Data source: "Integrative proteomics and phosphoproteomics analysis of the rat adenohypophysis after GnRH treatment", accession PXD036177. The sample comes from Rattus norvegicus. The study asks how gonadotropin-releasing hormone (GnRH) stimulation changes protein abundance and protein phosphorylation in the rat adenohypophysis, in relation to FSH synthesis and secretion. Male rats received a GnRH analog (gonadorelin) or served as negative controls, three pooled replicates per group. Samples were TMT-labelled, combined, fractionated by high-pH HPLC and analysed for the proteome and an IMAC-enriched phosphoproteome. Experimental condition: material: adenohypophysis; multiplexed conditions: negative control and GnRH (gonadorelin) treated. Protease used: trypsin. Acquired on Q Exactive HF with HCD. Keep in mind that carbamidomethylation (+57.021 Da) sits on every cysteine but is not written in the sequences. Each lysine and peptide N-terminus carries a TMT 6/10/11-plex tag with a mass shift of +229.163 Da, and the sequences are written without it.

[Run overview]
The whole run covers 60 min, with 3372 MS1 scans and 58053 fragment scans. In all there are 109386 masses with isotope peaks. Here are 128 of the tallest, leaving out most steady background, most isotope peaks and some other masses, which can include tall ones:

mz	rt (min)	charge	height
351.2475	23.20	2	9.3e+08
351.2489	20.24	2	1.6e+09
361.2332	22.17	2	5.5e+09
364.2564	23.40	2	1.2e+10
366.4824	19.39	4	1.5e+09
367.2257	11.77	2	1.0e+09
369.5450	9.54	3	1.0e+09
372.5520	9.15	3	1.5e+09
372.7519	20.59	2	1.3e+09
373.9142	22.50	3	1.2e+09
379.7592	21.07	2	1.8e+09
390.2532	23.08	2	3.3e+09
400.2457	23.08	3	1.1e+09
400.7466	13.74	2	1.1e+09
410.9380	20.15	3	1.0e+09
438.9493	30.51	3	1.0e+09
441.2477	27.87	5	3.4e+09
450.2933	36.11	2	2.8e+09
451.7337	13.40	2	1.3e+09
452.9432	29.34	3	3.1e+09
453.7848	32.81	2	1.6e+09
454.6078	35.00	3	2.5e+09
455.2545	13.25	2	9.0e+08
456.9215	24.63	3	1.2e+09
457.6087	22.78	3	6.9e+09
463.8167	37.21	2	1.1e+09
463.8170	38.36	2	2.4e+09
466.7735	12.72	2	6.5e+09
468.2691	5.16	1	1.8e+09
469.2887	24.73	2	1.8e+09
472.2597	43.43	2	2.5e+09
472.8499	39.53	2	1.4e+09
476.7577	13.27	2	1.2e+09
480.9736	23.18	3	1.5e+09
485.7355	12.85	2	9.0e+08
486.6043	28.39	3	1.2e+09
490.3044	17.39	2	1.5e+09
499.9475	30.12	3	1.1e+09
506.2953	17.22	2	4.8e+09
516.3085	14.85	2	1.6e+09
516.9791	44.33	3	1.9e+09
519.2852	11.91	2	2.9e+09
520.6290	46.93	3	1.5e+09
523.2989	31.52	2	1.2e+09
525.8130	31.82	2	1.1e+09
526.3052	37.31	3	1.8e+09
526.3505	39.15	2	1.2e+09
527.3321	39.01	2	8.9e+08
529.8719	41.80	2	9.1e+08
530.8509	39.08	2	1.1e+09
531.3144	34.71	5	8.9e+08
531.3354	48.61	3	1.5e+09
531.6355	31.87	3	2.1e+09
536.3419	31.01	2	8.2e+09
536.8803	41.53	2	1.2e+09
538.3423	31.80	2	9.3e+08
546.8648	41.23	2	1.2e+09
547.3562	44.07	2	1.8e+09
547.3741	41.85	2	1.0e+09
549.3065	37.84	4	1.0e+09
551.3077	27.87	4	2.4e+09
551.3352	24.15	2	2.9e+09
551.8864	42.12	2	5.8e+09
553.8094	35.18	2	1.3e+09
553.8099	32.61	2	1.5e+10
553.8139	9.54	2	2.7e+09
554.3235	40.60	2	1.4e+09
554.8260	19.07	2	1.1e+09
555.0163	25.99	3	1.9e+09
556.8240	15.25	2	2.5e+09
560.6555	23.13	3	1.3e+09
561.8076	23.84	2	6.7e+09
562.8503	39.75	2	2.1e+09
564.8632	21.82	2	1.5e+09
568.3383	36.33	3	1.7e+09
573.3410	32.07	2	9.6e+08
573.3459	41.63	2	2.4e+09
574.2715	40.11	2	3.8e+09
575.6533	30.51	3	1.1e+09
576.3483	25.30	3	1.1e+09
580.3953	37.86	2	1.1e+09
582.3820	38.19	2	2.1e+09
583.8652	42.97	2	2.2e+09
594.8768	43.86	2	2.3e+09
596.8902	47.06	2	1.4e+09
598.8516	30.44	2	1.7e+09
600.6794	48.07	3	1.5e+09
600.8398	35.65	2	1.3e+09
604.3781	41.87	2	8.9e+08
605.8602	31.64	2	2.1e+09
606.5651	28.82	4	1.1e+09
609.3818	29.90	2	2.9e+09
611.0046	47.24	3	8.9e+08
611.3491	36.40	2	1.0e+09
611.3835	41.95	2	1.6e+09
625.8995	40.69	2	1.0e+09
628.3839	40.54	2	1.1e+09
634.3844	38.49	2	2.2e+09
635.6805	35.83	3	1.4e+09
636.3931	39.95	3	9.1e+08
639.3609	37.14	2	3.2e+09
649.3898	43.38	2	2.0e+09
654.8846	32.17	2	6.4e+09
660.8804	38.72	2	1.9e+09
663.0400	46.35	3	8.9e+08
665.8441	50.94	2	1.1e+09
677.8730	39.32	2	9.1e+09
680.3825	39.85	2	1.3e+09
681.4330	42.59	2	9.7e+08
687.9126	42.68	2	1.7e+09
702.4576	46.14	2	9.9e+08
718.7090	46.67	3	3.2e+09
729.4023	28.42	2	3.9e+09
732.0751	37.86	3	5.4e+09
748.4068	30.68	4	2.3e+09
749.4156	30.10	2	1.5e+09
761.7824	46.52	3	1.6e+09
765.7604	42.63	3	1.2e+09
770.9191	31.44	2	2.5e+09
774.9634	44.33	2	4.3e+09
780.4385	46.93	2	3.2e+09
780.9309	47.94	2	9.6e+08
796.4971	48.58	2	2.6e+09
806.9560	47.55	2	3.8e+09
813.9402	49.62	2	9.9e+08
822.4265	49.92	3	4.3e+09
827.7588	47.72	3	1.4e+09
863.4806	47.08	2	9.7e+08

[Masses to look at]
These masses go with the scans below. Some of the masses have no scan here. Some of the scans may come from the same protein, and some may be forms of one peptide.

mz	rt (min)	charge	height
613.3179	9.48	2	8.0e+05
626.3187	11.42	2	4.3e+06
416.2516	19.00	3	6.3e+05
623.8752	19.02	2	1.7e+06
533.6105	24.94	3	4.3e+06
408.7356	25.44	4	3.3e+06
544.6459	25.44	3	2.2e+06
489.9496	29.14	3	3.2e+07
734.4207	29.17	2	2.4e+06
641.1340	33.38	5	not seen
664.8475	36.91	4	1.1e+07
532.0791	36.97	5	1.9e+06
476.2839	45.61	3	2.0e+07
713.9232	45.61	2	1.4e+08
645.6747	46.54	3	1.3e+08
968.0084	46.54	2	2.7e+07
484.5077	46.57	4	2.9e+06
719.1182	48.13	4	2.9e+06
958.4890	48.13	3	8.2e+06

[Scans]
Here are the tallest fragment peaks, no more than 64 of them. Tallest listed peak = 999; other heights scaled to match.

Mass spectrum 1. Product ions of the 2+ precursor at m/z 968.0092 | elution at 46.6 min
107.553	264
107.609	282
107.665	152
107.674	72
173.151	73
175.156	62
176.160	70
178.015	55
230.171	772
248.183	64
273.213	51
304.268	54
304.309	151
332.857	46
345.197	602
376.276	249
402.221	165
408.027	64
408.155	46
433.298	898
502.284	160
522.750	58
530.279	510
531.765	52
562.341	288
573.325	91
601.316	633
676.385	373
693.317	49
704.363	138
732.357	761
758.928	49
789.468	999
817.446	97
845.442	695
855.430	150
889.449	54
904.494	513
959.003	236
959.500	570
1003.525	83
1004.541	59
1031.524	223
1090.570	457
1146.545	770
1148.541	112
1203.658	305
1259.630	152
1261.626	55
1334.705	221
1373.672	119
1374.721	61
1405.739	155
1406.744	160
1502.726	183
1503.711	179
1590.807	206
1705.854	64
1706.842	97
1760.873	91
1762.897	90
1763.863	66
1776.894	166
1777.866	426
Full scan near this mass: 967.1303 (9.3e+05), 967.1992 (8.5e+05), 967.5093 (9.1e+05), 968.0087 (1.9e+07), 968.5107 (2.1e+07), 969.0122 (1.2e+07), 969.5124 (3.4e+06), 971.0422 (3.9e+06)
Likeliest peptide: DGQAMLWDLNEGK - 99%
From: Small ribosomal subunit protein RACK1 (Rack1, P63245)
Fragment ions:
tag ion	230.171
b1	345.197
y1	376.276
b2	402.221
y2	433.298
a3	502.284
b3	530.279
y3	562.341
b4	601.316
y4	676.385
a5	704.363
b5	732.357
y5	789.468
a6	817.446
b6	845.442
y6	904.494
precursor-H2O++	959.003
precursor-NH3++	959.500
a7	1003.525
b7	1031.524
y7	1090.570
b8	1146.545
y8	1203.658
b9	1259.630
y9	1334.705
b10	1373.672
y10	1405.739
y10 iso1	1406.744
b11	1502.726
y12	1590.807

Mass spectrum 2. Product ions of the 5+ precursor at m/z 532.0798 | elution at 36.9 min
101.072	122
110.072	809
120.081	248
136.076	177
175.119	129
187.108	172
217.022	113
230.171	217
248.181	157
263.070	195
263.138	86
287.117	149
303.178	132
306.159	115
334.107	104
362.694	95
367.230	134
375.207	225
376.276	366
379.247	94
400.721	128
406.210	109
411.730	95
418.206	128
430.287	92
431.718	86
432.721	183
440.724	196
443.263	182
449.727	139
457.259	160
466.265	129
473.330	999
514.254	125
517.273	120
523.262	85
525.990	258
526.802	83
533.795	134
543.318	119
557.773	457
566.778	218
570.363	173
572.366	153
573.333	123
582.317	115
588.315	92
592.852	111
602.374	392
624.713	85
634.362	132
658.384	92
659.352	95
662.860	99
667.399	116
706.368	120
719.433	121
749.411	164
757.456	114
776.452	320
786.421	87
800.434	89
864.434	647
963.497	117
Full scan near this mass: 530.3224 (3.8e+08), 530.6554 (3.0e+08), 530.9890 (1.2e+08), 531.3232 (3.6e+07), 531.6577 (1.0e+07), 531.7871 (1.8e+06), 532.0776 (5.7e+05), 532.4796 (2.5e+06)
Likeliest peptide: DLHESSFSLSGSQIDDHVPK - 99%
From: Dihydropyrimidinase-related protein 5 (Dpysl5, Q9JHU0)
Fragment ions:
immonium Q	101.072
immonium H	110.072
immonium F	120.081
tag ion	230.171
b4++	362.694
y1	376.276
b5++	406.210
a2	430.287
b6-H2O++	440.724
b6++	449.727
y2	473.330
b7-H2O++	514.254
b7++	523.262
y7++	526.802
b8-H2O++	557.773
b8++	566.778
y8-NH3++	582.317
y10++	662.860
y11++	706.368

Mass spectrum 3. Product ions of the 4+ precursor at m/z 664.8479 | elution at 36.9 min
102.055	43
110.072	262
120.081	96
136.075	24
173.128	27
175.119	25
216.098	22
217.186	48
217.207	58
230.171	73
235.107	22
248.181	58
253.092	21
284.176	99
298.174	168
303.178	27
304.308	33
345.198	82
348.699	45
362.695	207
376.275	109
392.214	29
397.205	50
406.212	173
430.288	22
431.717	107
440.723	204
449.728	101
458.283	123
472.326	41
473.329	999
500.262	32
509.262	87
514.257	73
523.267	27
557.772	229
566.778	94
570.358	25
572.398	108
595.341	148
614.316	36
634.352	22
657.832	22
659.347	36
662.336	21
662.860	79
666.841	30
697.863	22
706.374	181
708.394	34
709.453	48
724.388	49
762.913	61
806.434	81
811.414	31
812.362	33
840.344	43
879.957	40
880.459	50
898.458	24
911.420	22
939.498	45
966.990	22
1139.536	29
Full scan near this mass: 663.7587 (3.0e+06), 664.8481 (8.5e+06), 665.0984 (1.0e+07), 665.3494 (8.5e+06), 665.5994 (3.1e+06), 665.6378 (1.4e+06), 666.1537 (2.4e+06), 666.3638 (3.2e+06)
The same neutral mass as scan 2, in a different charge state and at about the same time. Recurring here: scan 2's b5++, b6++, b7++, b8++, y1, y2, y10++ and y11++.
Likeliest peptide: DLHESSFSLSGSQIDDHVPK - 99%
From: Dihydropyrimidinase-related protein 5 (Dpysl5, Q9JHU0)
Fragment ions:
immonium E	102.055
immonium H	110.072
immonium F	120.081
internal-SQ	216.098
tag ion	230.171
internal-SF	235.107
internal-DH	253.092
b3++	298.174
b1	345.198
b4++	362.695
y1	376.275
b5-H2O++	397.205
b5++	406.212
a2	430.288
b6-H2O++	440.723
b6++	449.728
b2	458.283
y2	473.329
b7-H2O++	514.257
b7++	523.267
b8-H2O++	557.772
b8++	566.778
y3	572.398
b3	595.341
b9-H2O++	614.316
y9++	634.352
b10-H2O++	657.832
y10++	662.860
b10++	666.841
y11-NH3++	697.863
y11++	706.374
y4	709.453
b4	724.388
y12++	762.913
y13++	806.434
b5	811.414
y14++	879.957
y14++ iso1	880.459
b6	898.458
y6	939.498
y16++	966.990

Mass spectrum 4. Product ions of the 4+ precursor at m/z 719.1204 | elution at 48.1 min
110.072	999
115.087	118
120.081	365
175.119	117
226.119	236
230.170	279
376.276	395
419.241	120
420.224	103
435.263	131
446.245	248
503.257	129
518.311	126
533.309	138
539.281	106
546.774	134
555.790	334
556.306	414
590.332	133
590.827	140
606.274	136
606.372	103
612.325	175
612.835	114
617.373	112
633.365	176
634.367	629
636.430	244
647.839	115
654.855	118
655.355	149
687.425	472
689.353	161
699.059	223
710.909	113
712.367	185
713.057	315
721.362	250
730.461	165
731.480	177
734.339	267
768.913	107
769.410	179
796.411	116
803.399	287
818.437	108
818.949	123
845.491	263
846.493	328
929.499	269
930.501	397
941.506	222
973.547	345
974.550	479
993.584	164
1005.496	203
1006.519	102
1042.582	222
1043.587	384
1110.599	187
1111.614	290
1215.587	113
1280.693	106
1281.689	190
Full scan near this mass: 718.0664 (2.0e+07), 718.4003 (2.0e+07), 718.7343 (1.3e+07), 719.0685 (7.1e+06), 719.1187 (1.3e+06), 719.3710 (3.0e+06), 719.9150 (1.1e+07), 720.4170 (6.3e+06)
Likeliest peptide: GHN[+0.9840]GWVTQIATTPQFPDM[+15.9949]ILSASR - 65%; or GHN[+0.9840]GWVTQIATTPQFP[+15.9949]DMILSASR - 5%; or none of these - 30%
From: Small ribosomal subunit protein RACK1 (Rack1, P63245), if the peptide is right
Fragment ions, taking the likeliest candidate:
immonium H	110.072
immonium F	120.081
y1	175.119
tag ion	230.170
y4	420.224
y9++	503.257
y5	533.309
b3	539.281
b8-H2O++	546.774
b8++	555.790
b9++	612.325
b10++	647.839
y12++	689.353
y9-CH4SO	941.506
y9	1005.496

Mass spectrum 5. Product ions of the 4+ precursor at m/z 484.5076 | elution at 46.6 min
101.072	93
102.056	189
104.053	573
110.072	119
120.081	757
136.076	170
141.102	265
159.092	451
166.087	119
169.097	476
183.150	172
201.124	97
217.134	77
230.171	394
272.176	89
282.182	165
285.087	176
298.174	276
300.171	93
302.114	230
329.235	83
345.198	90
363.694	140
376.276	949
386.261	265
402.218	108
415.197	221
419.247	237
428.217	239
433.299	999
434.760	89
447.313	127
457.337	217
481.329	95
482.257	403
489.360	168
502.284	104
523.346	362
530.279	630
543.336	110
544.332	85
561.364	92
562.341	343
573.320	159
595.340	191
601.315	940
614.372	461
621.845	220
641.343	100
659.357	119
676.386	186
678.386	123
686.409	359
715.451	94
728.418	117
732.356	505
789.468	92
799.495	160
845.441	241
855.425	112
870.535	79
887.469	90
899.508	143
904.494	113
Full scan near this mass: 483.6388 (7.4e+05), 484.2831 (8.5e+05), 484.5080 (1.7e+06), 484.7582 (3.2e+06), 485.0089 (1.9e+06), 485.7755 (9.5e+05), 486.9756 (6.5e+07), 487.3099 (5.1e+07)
Same neutral mass as scan 1, at another charge and at about the same time. Shared peaks include that scan's b5, b6, y1, y2, y3, y4, y5 and y6.
Likeliest peptide: DGQAMLWDLNEGK - 99%
From: Small ribosomal subunit protein RACK1 (Rack1, P63245)
Fragment ions:
immonium Q	101.072
immonium E	102.056
immonium M	104.053
immonium W	159.092
tag ion	230.171
internal-LW-CO	272.176
internal-LW	300.171
internal-WD	302.114
b1	345.198
y1	376.276
b2	402.218
internal-LWD	415.197
y2	433.299
a3	502.284
b3	530.279
y3-H2O	544.332
y3	562.341
a4	573.320
b4	601.315
y4-NH3	659.357
y4	676.386
b5	732.356
y5	789.468
b6	845.441
y6-NH3	887.469
y6	904.494

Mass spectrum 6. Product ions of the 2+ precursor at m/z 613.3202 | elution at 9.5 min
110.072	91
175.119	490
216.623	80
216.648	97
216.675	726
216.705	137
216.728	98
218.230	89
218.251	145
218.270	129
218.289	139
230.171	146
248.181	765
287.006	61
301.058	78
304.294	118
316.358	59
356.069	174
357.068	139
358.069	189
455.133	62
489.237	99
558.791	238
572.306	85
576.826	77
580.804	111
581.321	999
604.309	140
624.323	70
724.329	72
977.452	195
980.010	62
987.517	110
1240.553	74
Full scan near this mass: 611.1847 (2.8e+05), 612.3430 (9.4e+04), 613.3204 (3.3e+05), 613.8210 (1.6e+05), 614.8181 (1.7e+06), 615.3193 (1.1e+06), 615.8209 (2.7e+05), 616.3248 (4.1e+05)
Likeliest peptide: no reliable match

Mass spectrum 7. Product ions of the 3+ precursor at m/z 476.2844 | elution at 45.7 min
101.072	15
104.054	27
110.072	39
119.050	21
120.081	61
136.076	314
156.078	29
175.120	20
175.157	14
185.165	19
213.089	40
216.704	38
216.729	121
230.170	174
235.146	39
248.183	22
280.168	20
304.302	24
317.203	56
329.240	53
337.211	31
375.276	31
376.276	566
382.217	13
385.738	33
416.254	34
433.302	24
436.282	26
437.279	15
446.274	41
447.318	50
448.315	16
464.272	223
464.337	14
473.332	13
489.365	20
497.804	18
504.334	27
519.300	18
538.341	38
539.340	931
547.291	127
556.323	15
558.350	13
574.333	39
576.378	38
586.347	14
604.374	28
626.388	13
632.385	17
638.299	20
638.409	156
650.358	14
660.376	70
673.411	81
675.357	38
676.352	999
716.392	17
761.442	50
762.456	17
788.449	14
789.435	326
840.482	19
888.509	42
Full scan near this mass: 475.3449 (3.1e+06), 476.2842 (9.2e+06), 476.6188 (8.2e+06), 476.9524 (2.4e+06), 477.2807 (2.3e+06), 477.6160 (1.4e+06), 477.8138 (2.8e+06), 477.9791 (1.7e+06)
Likeliest peptide: SFPDIVYK - 99%
From: Dihydropyrimidinase-related protein 5 (Dpysl5, Q9JHU0)
Fragment ions:
immonium F	120.081
immonium Y	136.076
internal-PD	213.089
tag ion	230.170
b1	317.203
y1	376.276
b2	464.272
y2	539.340
y3	638.409
b4	676.352
a5	761.442
b5	789.435
b6	888.509

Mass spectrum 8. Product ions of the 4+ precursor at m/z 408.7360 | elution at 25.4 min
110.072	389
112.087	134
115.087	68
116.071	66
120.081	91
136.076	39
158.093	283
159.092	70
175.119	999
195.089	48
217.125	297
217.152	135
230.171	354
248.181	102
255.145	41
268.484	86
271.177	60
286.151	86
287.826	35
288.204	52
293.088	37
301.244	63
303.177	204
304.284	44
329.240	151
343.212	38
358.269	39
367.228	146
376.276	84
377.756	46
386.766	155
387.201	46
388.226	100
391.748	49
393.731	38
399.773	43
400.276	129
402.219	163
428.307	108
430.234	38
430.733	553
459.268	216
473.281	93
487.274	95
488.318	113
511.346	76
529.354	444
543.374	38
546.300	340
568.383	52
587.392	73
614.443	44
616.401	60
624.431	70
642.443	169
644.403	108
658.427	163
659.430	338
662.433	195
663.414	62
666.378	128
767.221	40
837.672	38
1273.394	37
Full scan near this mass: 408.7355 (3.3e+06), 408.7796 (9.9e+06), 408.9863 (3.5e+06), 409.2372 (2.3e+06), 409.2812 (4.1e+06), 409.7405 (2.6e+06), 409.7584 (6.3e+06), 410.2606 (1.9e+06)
Likeliest peptide: HLADHGLLSGVQR - 99%
From: 28S ribosomal protein S14, mitochondrial (Mrps14, A0A8I6AAC9)
Fragment ions:
immonium H	110.072
immonium R-NH3	112.087
y1-NH3	158.093
y1	175.119
internal-HG	195.089
tag ion	230.171
b5+++	268.484
y2-NH3	286.151
y2	303.177
b1	367.228
b5++	402.219
b6++	430.733
y4	459.268
b7++	487.274
y5	546.300
b4	666.378

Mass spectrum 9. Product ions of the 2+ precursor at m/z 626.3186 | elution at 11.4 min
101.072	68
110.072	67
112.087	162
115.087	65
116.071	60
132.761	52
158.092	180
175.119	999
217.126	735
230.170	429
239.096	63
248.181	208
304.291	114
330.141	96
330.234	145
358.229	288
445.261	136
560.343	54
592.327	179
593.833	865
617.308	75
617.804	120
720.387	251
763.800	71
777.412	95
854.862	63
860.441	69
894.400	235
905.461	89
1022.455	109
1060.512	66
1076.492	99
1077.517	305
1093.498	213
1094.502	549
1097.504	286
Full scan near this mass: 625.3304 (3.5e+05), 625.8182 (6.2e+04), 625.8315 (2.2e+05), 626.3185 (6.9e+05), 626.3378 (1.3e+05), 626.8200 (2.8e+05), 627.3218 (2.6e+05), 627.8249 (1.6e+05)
Likeliest peptide: QSFQGQGDR - 99%
From: Glucose-fructose oxidoreductase domain-containing protein 2 (Gfod2, F7EU20)
Fragment ions:
immonium Q	101.072
immonium R-NH3	112.087
y1-NH3	158.092
y1	175.119
tag ion	230.170
y3-NH3	330.141
a1	330.234
b1	358.229
b2	445.261
b3	592.327
precursor-H2O++	617.308
precursor-NH3++	617.804
b4	720.387
b5	777.412
y8	894.400
b6	905.461
b8	1077.517

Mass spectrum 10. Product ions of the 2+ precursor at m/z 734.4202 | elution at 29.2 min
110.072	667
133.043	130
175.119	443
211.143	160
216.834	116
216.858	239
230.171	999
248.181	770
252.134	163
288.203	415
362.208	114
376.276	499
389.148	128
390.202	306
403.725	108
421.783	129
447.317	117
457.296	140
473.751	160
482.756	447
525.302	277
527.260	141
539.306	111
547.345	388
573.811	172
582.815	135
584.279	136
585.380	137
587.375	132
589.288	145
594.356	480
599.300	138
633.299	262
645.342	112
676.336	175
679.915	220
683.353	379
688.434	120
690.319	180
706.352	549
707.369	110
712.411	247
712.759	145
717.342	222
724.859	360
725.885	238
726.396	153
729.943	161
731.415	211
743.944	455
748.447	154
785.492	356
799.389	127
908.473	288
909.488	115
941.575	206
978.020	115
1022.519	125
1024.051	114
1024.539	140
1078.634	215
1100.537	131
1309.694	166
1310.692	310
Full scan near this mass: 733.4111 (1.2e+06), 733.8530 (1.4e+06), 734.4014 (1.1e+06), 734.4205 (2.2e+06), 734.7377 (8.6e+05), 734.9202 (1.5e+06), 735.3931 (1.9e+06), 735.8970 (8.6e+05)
Likeliest peptide: CHGVPLVTISR - 99%
From: Dihydropyrimidinase-related protein 5 (Dpysl5, Q9JHU0) (or a close relative)
Fragment ions:
immonium H	110.072
immonium C(cam)	133.043
y1	175.119
tag ion	230.171
a1	362.208
b1	390.202
b2	527.260
b3	584.279
b4	683.353
y6	688.434
y7	785.492
y9	941.575
y10	1078.634

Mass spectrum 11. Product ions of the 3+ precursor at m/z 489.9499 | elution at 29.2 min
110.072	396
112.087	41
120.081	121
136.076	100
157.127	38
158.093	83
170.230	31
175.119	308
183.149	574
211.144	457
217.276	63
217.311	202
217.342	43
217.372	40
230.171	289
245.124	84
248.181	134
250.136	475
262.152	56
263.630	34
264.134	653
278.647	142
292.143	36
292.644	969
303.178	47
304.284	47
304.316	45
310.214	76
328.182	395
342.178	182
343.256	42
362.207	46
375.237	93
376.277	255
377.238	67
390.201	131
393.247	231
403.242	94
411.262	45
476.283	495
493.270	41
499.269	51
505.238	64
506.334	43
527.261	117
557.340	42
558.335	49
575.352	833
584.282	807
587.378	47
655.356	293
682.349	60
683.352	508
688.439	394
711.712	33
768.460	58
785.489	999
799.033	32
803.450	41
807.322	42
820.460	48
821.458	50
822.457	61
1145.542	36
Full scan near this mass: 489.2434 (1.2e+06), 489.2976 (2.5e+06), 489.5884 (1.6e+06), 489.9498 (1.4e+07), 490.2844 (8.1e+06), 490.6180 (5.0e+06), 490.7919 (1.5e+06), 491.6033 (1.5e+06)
Same neutral mass as scan 10, in a different charge state and at about the same time. Recurring here: that scan's b1, b2, b3, b4, y1, y6 and y7.
Likeliest peptide: CHGVPLVTISR - 99%
From: Dihydropyrimidinase-related protein 5 (Dpysl5, Q9JHU0) (or a close relative)
Fragment ions:
immonium H	110.072
immonium R-NH3	112.087
y1-NH3	158.093
y1	175.119
internal-PL-CO	183.149
internal-PL	211.144
tag ion	230.171
y2-NH3	245.124
y2	262.152
b2++	264.134
b3++	292.644
internal-VPL	310.214
b4++	342.178
a1	362.207
y3	375.237
b1	390.201
y7++	393.247
internal-PLVT	411.262
y4	476.283
a2	499.269
b2	527.261
y5-H2O	557.340
y5	575.352
b3	584.282
a4	655.356
b4	683.352
y6	688.439
y7-NH3	768.460
y7	785.489

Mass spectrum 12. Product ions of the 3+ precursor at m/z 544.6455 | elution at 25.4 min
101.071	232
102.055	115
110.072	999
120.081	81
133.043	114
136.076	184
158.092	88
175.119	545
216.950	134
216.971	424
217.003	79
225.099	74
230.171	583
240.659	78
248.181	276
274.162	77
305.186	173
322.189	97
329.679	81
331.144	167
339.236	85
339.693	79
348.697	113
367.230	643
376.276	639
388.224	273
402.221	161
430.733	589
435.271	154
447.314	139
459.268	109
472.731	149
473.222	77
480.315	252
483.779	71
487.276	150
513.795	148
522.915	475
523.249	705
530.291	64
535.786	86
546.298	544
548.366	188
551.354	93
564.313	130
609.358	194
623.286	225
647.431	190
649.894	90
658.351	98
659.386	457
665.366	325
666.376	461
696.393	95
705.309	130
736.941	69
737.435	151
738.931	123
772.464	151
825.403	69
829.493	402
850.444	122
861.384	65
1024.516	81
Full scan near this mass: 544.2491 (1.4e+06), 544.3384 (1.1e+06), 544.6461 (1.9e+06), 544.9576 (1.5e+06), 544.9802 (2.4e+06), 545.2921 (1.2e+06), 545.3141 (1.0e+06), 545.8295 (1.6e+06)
Same neutral mass as scan 8, in a different charge state and at about the same time. Shared peaks include that scan's b1, b4, b5++, b6++, b7++, y1, y4 and y5.
Likeliest peptide: HLADHGLLSGVQR - 99%
From: 28S ribosomal protein S14, mitochondrial (Mrps14, A0A8I6AAC9)
Fragment ions:
immonium Q	101.071
immonium H	110.072
y1-NH3	158.092
y1	175.119
tag ion	230.171
b2++	240.659
a1	339.236
b1	367.230
b5++	402.221
b6++	430.733
y4	459.268
b2	480.315
y9++	483.779
b7++	487.276
y5	546.298
b3	551.354
y6	659.386
b11++	665.366
b4	666.376
y7	772.464
y8	829.493

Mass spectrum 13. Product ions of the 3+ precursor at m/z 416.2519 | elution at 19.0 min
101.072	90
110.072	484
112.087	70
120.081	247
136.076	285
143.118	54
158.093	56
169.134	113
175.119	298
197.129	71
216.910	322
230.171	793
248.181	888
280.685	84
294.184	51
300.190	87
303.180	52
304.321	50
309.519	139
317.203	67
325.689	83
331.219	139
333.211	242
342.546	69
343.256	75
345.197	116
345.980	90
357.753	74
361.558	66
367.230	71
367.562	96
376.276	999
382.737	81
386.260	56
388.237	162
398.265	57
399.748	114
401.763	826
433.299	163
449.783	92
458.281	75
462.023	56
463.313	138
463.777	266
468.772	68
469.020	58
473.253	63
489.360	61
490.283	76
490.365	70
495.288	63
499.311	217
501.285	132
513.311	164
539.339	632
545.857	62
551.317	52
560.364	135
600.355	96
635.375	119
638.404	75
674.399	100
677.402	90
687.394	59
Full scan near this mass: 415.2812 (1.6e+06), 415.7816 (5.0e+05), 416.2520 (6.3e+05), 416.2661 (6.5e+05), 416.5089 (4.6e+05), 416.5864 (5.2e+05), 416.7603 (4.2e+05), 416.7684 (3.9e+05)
Likeliest peptide: SPSVSPSK - 98%
From: Syndetin (Vps50, F1LSG8)
Fragment ions:
tag ion	230.171
y3++	280.685
b1	317.203
y1	376.276
a2	386.260
y2	463.313
b3	501.285
y3	560.364
b4	600.355
b5	687.394

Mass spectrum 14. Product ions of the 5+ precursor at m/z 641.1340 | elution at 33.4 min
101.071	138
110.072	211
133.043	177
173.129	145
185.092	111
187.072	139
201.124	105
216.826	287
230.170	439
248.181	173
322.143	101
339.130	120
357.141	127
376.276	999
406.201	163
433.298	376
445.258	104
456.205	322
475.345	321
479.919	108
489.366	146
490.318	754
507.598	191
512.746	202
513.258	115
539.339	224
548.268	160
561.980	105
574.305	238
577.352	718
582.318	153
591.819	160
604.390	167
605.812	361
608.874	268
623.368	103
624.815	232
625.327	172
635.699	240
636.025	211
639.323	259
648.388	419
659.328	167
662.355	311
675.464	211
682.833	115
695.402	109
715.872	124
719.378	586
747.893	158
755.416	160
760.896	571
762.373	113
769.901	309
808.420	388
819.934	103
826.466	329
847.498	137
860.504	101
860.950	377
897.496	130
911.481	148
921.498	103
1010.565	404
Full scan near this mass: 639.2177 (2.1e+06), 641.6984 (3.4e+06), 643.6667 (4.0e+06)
Likeliest peptide: TNHIGHTGYLNTVTVSPDGSLCASGGK - 99%
From: Small ribosomal subunit protein RACK1 (Rack1, P63245)
Fragment ions:
immonium H	110.072
immonium C(cam)	133.043
internal-TV-CO	173.129
internal-SP	185.092
internal-TV	201.124
tag ion	230.170
internal-SPDG	357.141
y1	376.276
y2	433.298
b2	445.258
b11+++	479.919
y3	490.318
y4	577.352
b3	582.318
b9++	605.812
y11++	639.323
y5	648.388
b10++	662.355
y12++	682.833
b4	695.402
b11++	719.378
b12-H2O++	760.896
b12++	769.901
y6	808.420
b14-H2O++	860.950
y7	921.498

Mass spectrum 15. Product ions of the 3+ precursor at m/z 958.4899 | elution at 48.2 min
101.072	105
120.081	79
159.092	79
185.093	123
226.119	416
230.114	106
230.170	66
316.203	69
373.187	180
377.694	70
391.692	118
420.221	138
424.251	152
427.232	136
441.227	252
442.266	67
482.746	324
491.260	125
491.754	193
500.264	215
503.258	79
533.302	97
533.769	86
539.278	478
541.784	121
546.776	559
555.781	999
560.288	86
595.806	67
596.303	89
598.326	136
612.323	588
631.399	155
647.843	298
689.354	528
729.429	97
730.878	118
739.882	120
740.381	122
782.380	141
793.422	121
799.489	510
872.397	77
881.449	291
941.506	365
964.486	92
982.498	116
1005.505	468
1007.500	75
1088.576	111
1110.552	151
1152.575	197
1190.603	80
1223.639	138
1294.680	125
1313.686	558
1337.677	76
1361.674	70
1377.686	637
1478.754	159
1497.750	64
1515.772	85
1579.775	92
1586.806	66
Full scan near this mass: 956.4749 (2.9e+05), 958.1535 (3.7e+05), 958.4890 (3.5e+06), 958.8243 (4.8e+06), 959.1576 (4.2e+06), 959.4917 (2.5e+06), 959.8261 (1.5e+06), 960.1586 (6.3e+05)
Likeliest peptide: GHN[+0.9840]GWVTQIATTPQFPDM[+15.9949]ILSASR - 98%
From: Small ribosomal subunit protein RACK1 (Rack1, P63245)
Fragment ions:
immonium Q	101.072
immonium F	120.081
immonium W	159.092
internal-PQ	226.119
internal-TQ	230.114
tag ion	230.170
internal-PQF	373.187
b5++	391.692
y4	420.221
b2	424.251
b6++	441.227
internal-VTQI	442.266
b7-H2O++	482.746
b7++	491.754
y9++	503.258
y5	533.302
b3	539.278
b8-H2O++	546.776
b8++	555.781
b4	596.303
b9++	612.323
b10++	647.843
y12++	689.354
y7-CH4SO	729.429
b12-NH3++	740.381
b5	782.380
y7	793.422
b6	881.449
y9-CH4SO	941.506
b7-H2O	964.486
b7	982.498
y9	1005.505
y10-CH4SO	1088.576
b8	1110.552
y10	1152.575
b9	1223.639
b10	1294.680
y12-CH4SO	1313.686
y12	1377.686
y13	1478.754
y14	1579.775

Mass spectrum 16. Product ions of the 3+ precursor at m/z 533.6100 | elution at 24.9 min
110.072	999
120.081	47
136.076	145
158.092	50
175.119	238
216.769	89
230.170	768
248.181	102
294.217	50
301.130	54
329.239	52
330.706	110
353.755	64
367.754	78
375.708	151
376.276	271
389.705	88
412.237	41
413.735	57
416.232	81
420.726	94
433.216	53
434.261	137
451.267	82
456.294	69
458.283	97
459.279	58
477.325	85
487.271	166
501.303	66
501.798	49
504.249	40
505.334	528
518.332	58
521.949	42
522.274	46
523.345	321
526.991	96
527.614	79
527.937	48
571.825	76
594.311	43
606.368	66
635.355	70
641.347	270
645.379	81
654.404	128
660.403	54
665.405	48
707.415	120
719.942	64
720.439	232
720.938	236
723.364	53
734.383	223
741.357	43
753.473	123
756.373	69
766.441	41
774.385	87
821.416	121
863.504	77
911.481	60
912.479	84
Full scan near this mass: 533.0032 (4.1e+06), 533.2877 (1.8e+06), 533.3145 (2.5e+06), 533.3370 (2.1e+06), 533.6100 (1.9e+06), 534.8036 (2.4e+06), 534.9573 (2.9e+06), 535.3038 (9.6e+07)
Likeliest peptide: AGEPGHSPADYLR - 99%
From: dual-specificity kinase (Dyrk1b, A0A8I5ZP97)
Fragment ions:
immonium H	110.072
immonium Y	136.076
y1-NH3	158.092
y1	175.119
tag ion	230.170
b6++	389.705
y3	451.267
a3	459.279
b3	487.271
precursor-NH3+++	527.937
b5	641.347
y6	734.383
y7	821.416
Likely co-fragmented peptide: EVPVVHTETK, 3+, precursor 532.98. Ions: y1 376.276, b2 458.283, y2 477.325, y3 606.368, b4 654.404, y4 707.415, b5 753.473

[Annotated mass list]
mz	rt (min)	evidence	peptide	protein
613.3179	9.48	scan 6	unlabelled	-
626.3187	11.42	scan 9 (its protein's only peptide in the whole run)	QSFQGQGDR	Gfod2 (rests on one peptide)
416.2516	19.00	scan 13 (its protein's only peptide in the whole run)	SPSVSPSK	Vps50 (rests on one peptide)
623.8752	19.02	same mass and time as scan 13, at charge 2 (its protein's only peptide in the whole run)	SPSVSPSK	Vps50 (rests on one peptide)
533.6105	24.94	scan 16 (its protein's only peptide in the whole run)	AGEPGHSPADYLR	Dyrk1b (rests on one peptide)
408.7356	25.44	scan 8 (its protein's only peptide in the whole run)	HLADHGLLSGVQR	Mrps14 (rests on one peptide)
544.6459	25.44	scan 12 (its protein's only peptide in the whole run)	HLADHGLLSGVQR	Mrps14 (rests on one peptide)
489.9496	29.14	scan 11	CHGVPLVTISR	Dpysl5 (or a close relative)
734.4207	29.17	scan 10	CHGVPLVTISR	Dpysl5 (or a close relative)
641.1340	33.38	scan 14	TNHIGHTGYLNTVTVSPDGSLCASGGK	Rack1
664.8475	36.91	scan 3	DLHESSFSLSGSQIDDHVPK	Dpysl5
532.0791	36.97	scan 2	DLHESSFSLSGSQIDDHVPK	Dpysl5
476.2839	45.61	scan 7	SFPDIVYK	Dpysl5
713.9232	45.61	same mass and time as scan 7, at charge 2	SFPDIVYK	Dpysl5
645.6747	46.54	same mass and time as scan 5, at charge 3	DGQAMLWDLNEGK	Rack1
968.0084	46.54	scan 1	DGQAMLWDLNEGK	Rack1
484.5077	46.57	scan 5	DGQAMLWDLNEGK	Rack1
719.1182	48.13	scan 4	GHN[+0.9840]GWVTQIATTPQFPDM[+15.9949]ILSASR (uncertain)	Rack1, if the peptide is right
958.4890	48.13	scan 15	GHN[+0.9840]GWVTQIATTPQFPDM[+15.9949]ILSASR	Rack1

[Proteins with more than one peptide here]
- Scans 1, 5, 14 and 15: 3 peptides of Small ribosomal subunit protein RACK1 (Rack1, P63245). These scans cover residues 13-36 and 186-225 of its 317 residues. Scan 4 may belong here too.
- Scans 2, 3, 7, 10 and 11: 3 peptides of Dihydropyrimidinase-related protein 5 (Dpysl5, Q9JHU0). These scans cover residues 432-442, 466-473 and 527-546 of its 564 residues. 1 of the peptides could also come from a close relative.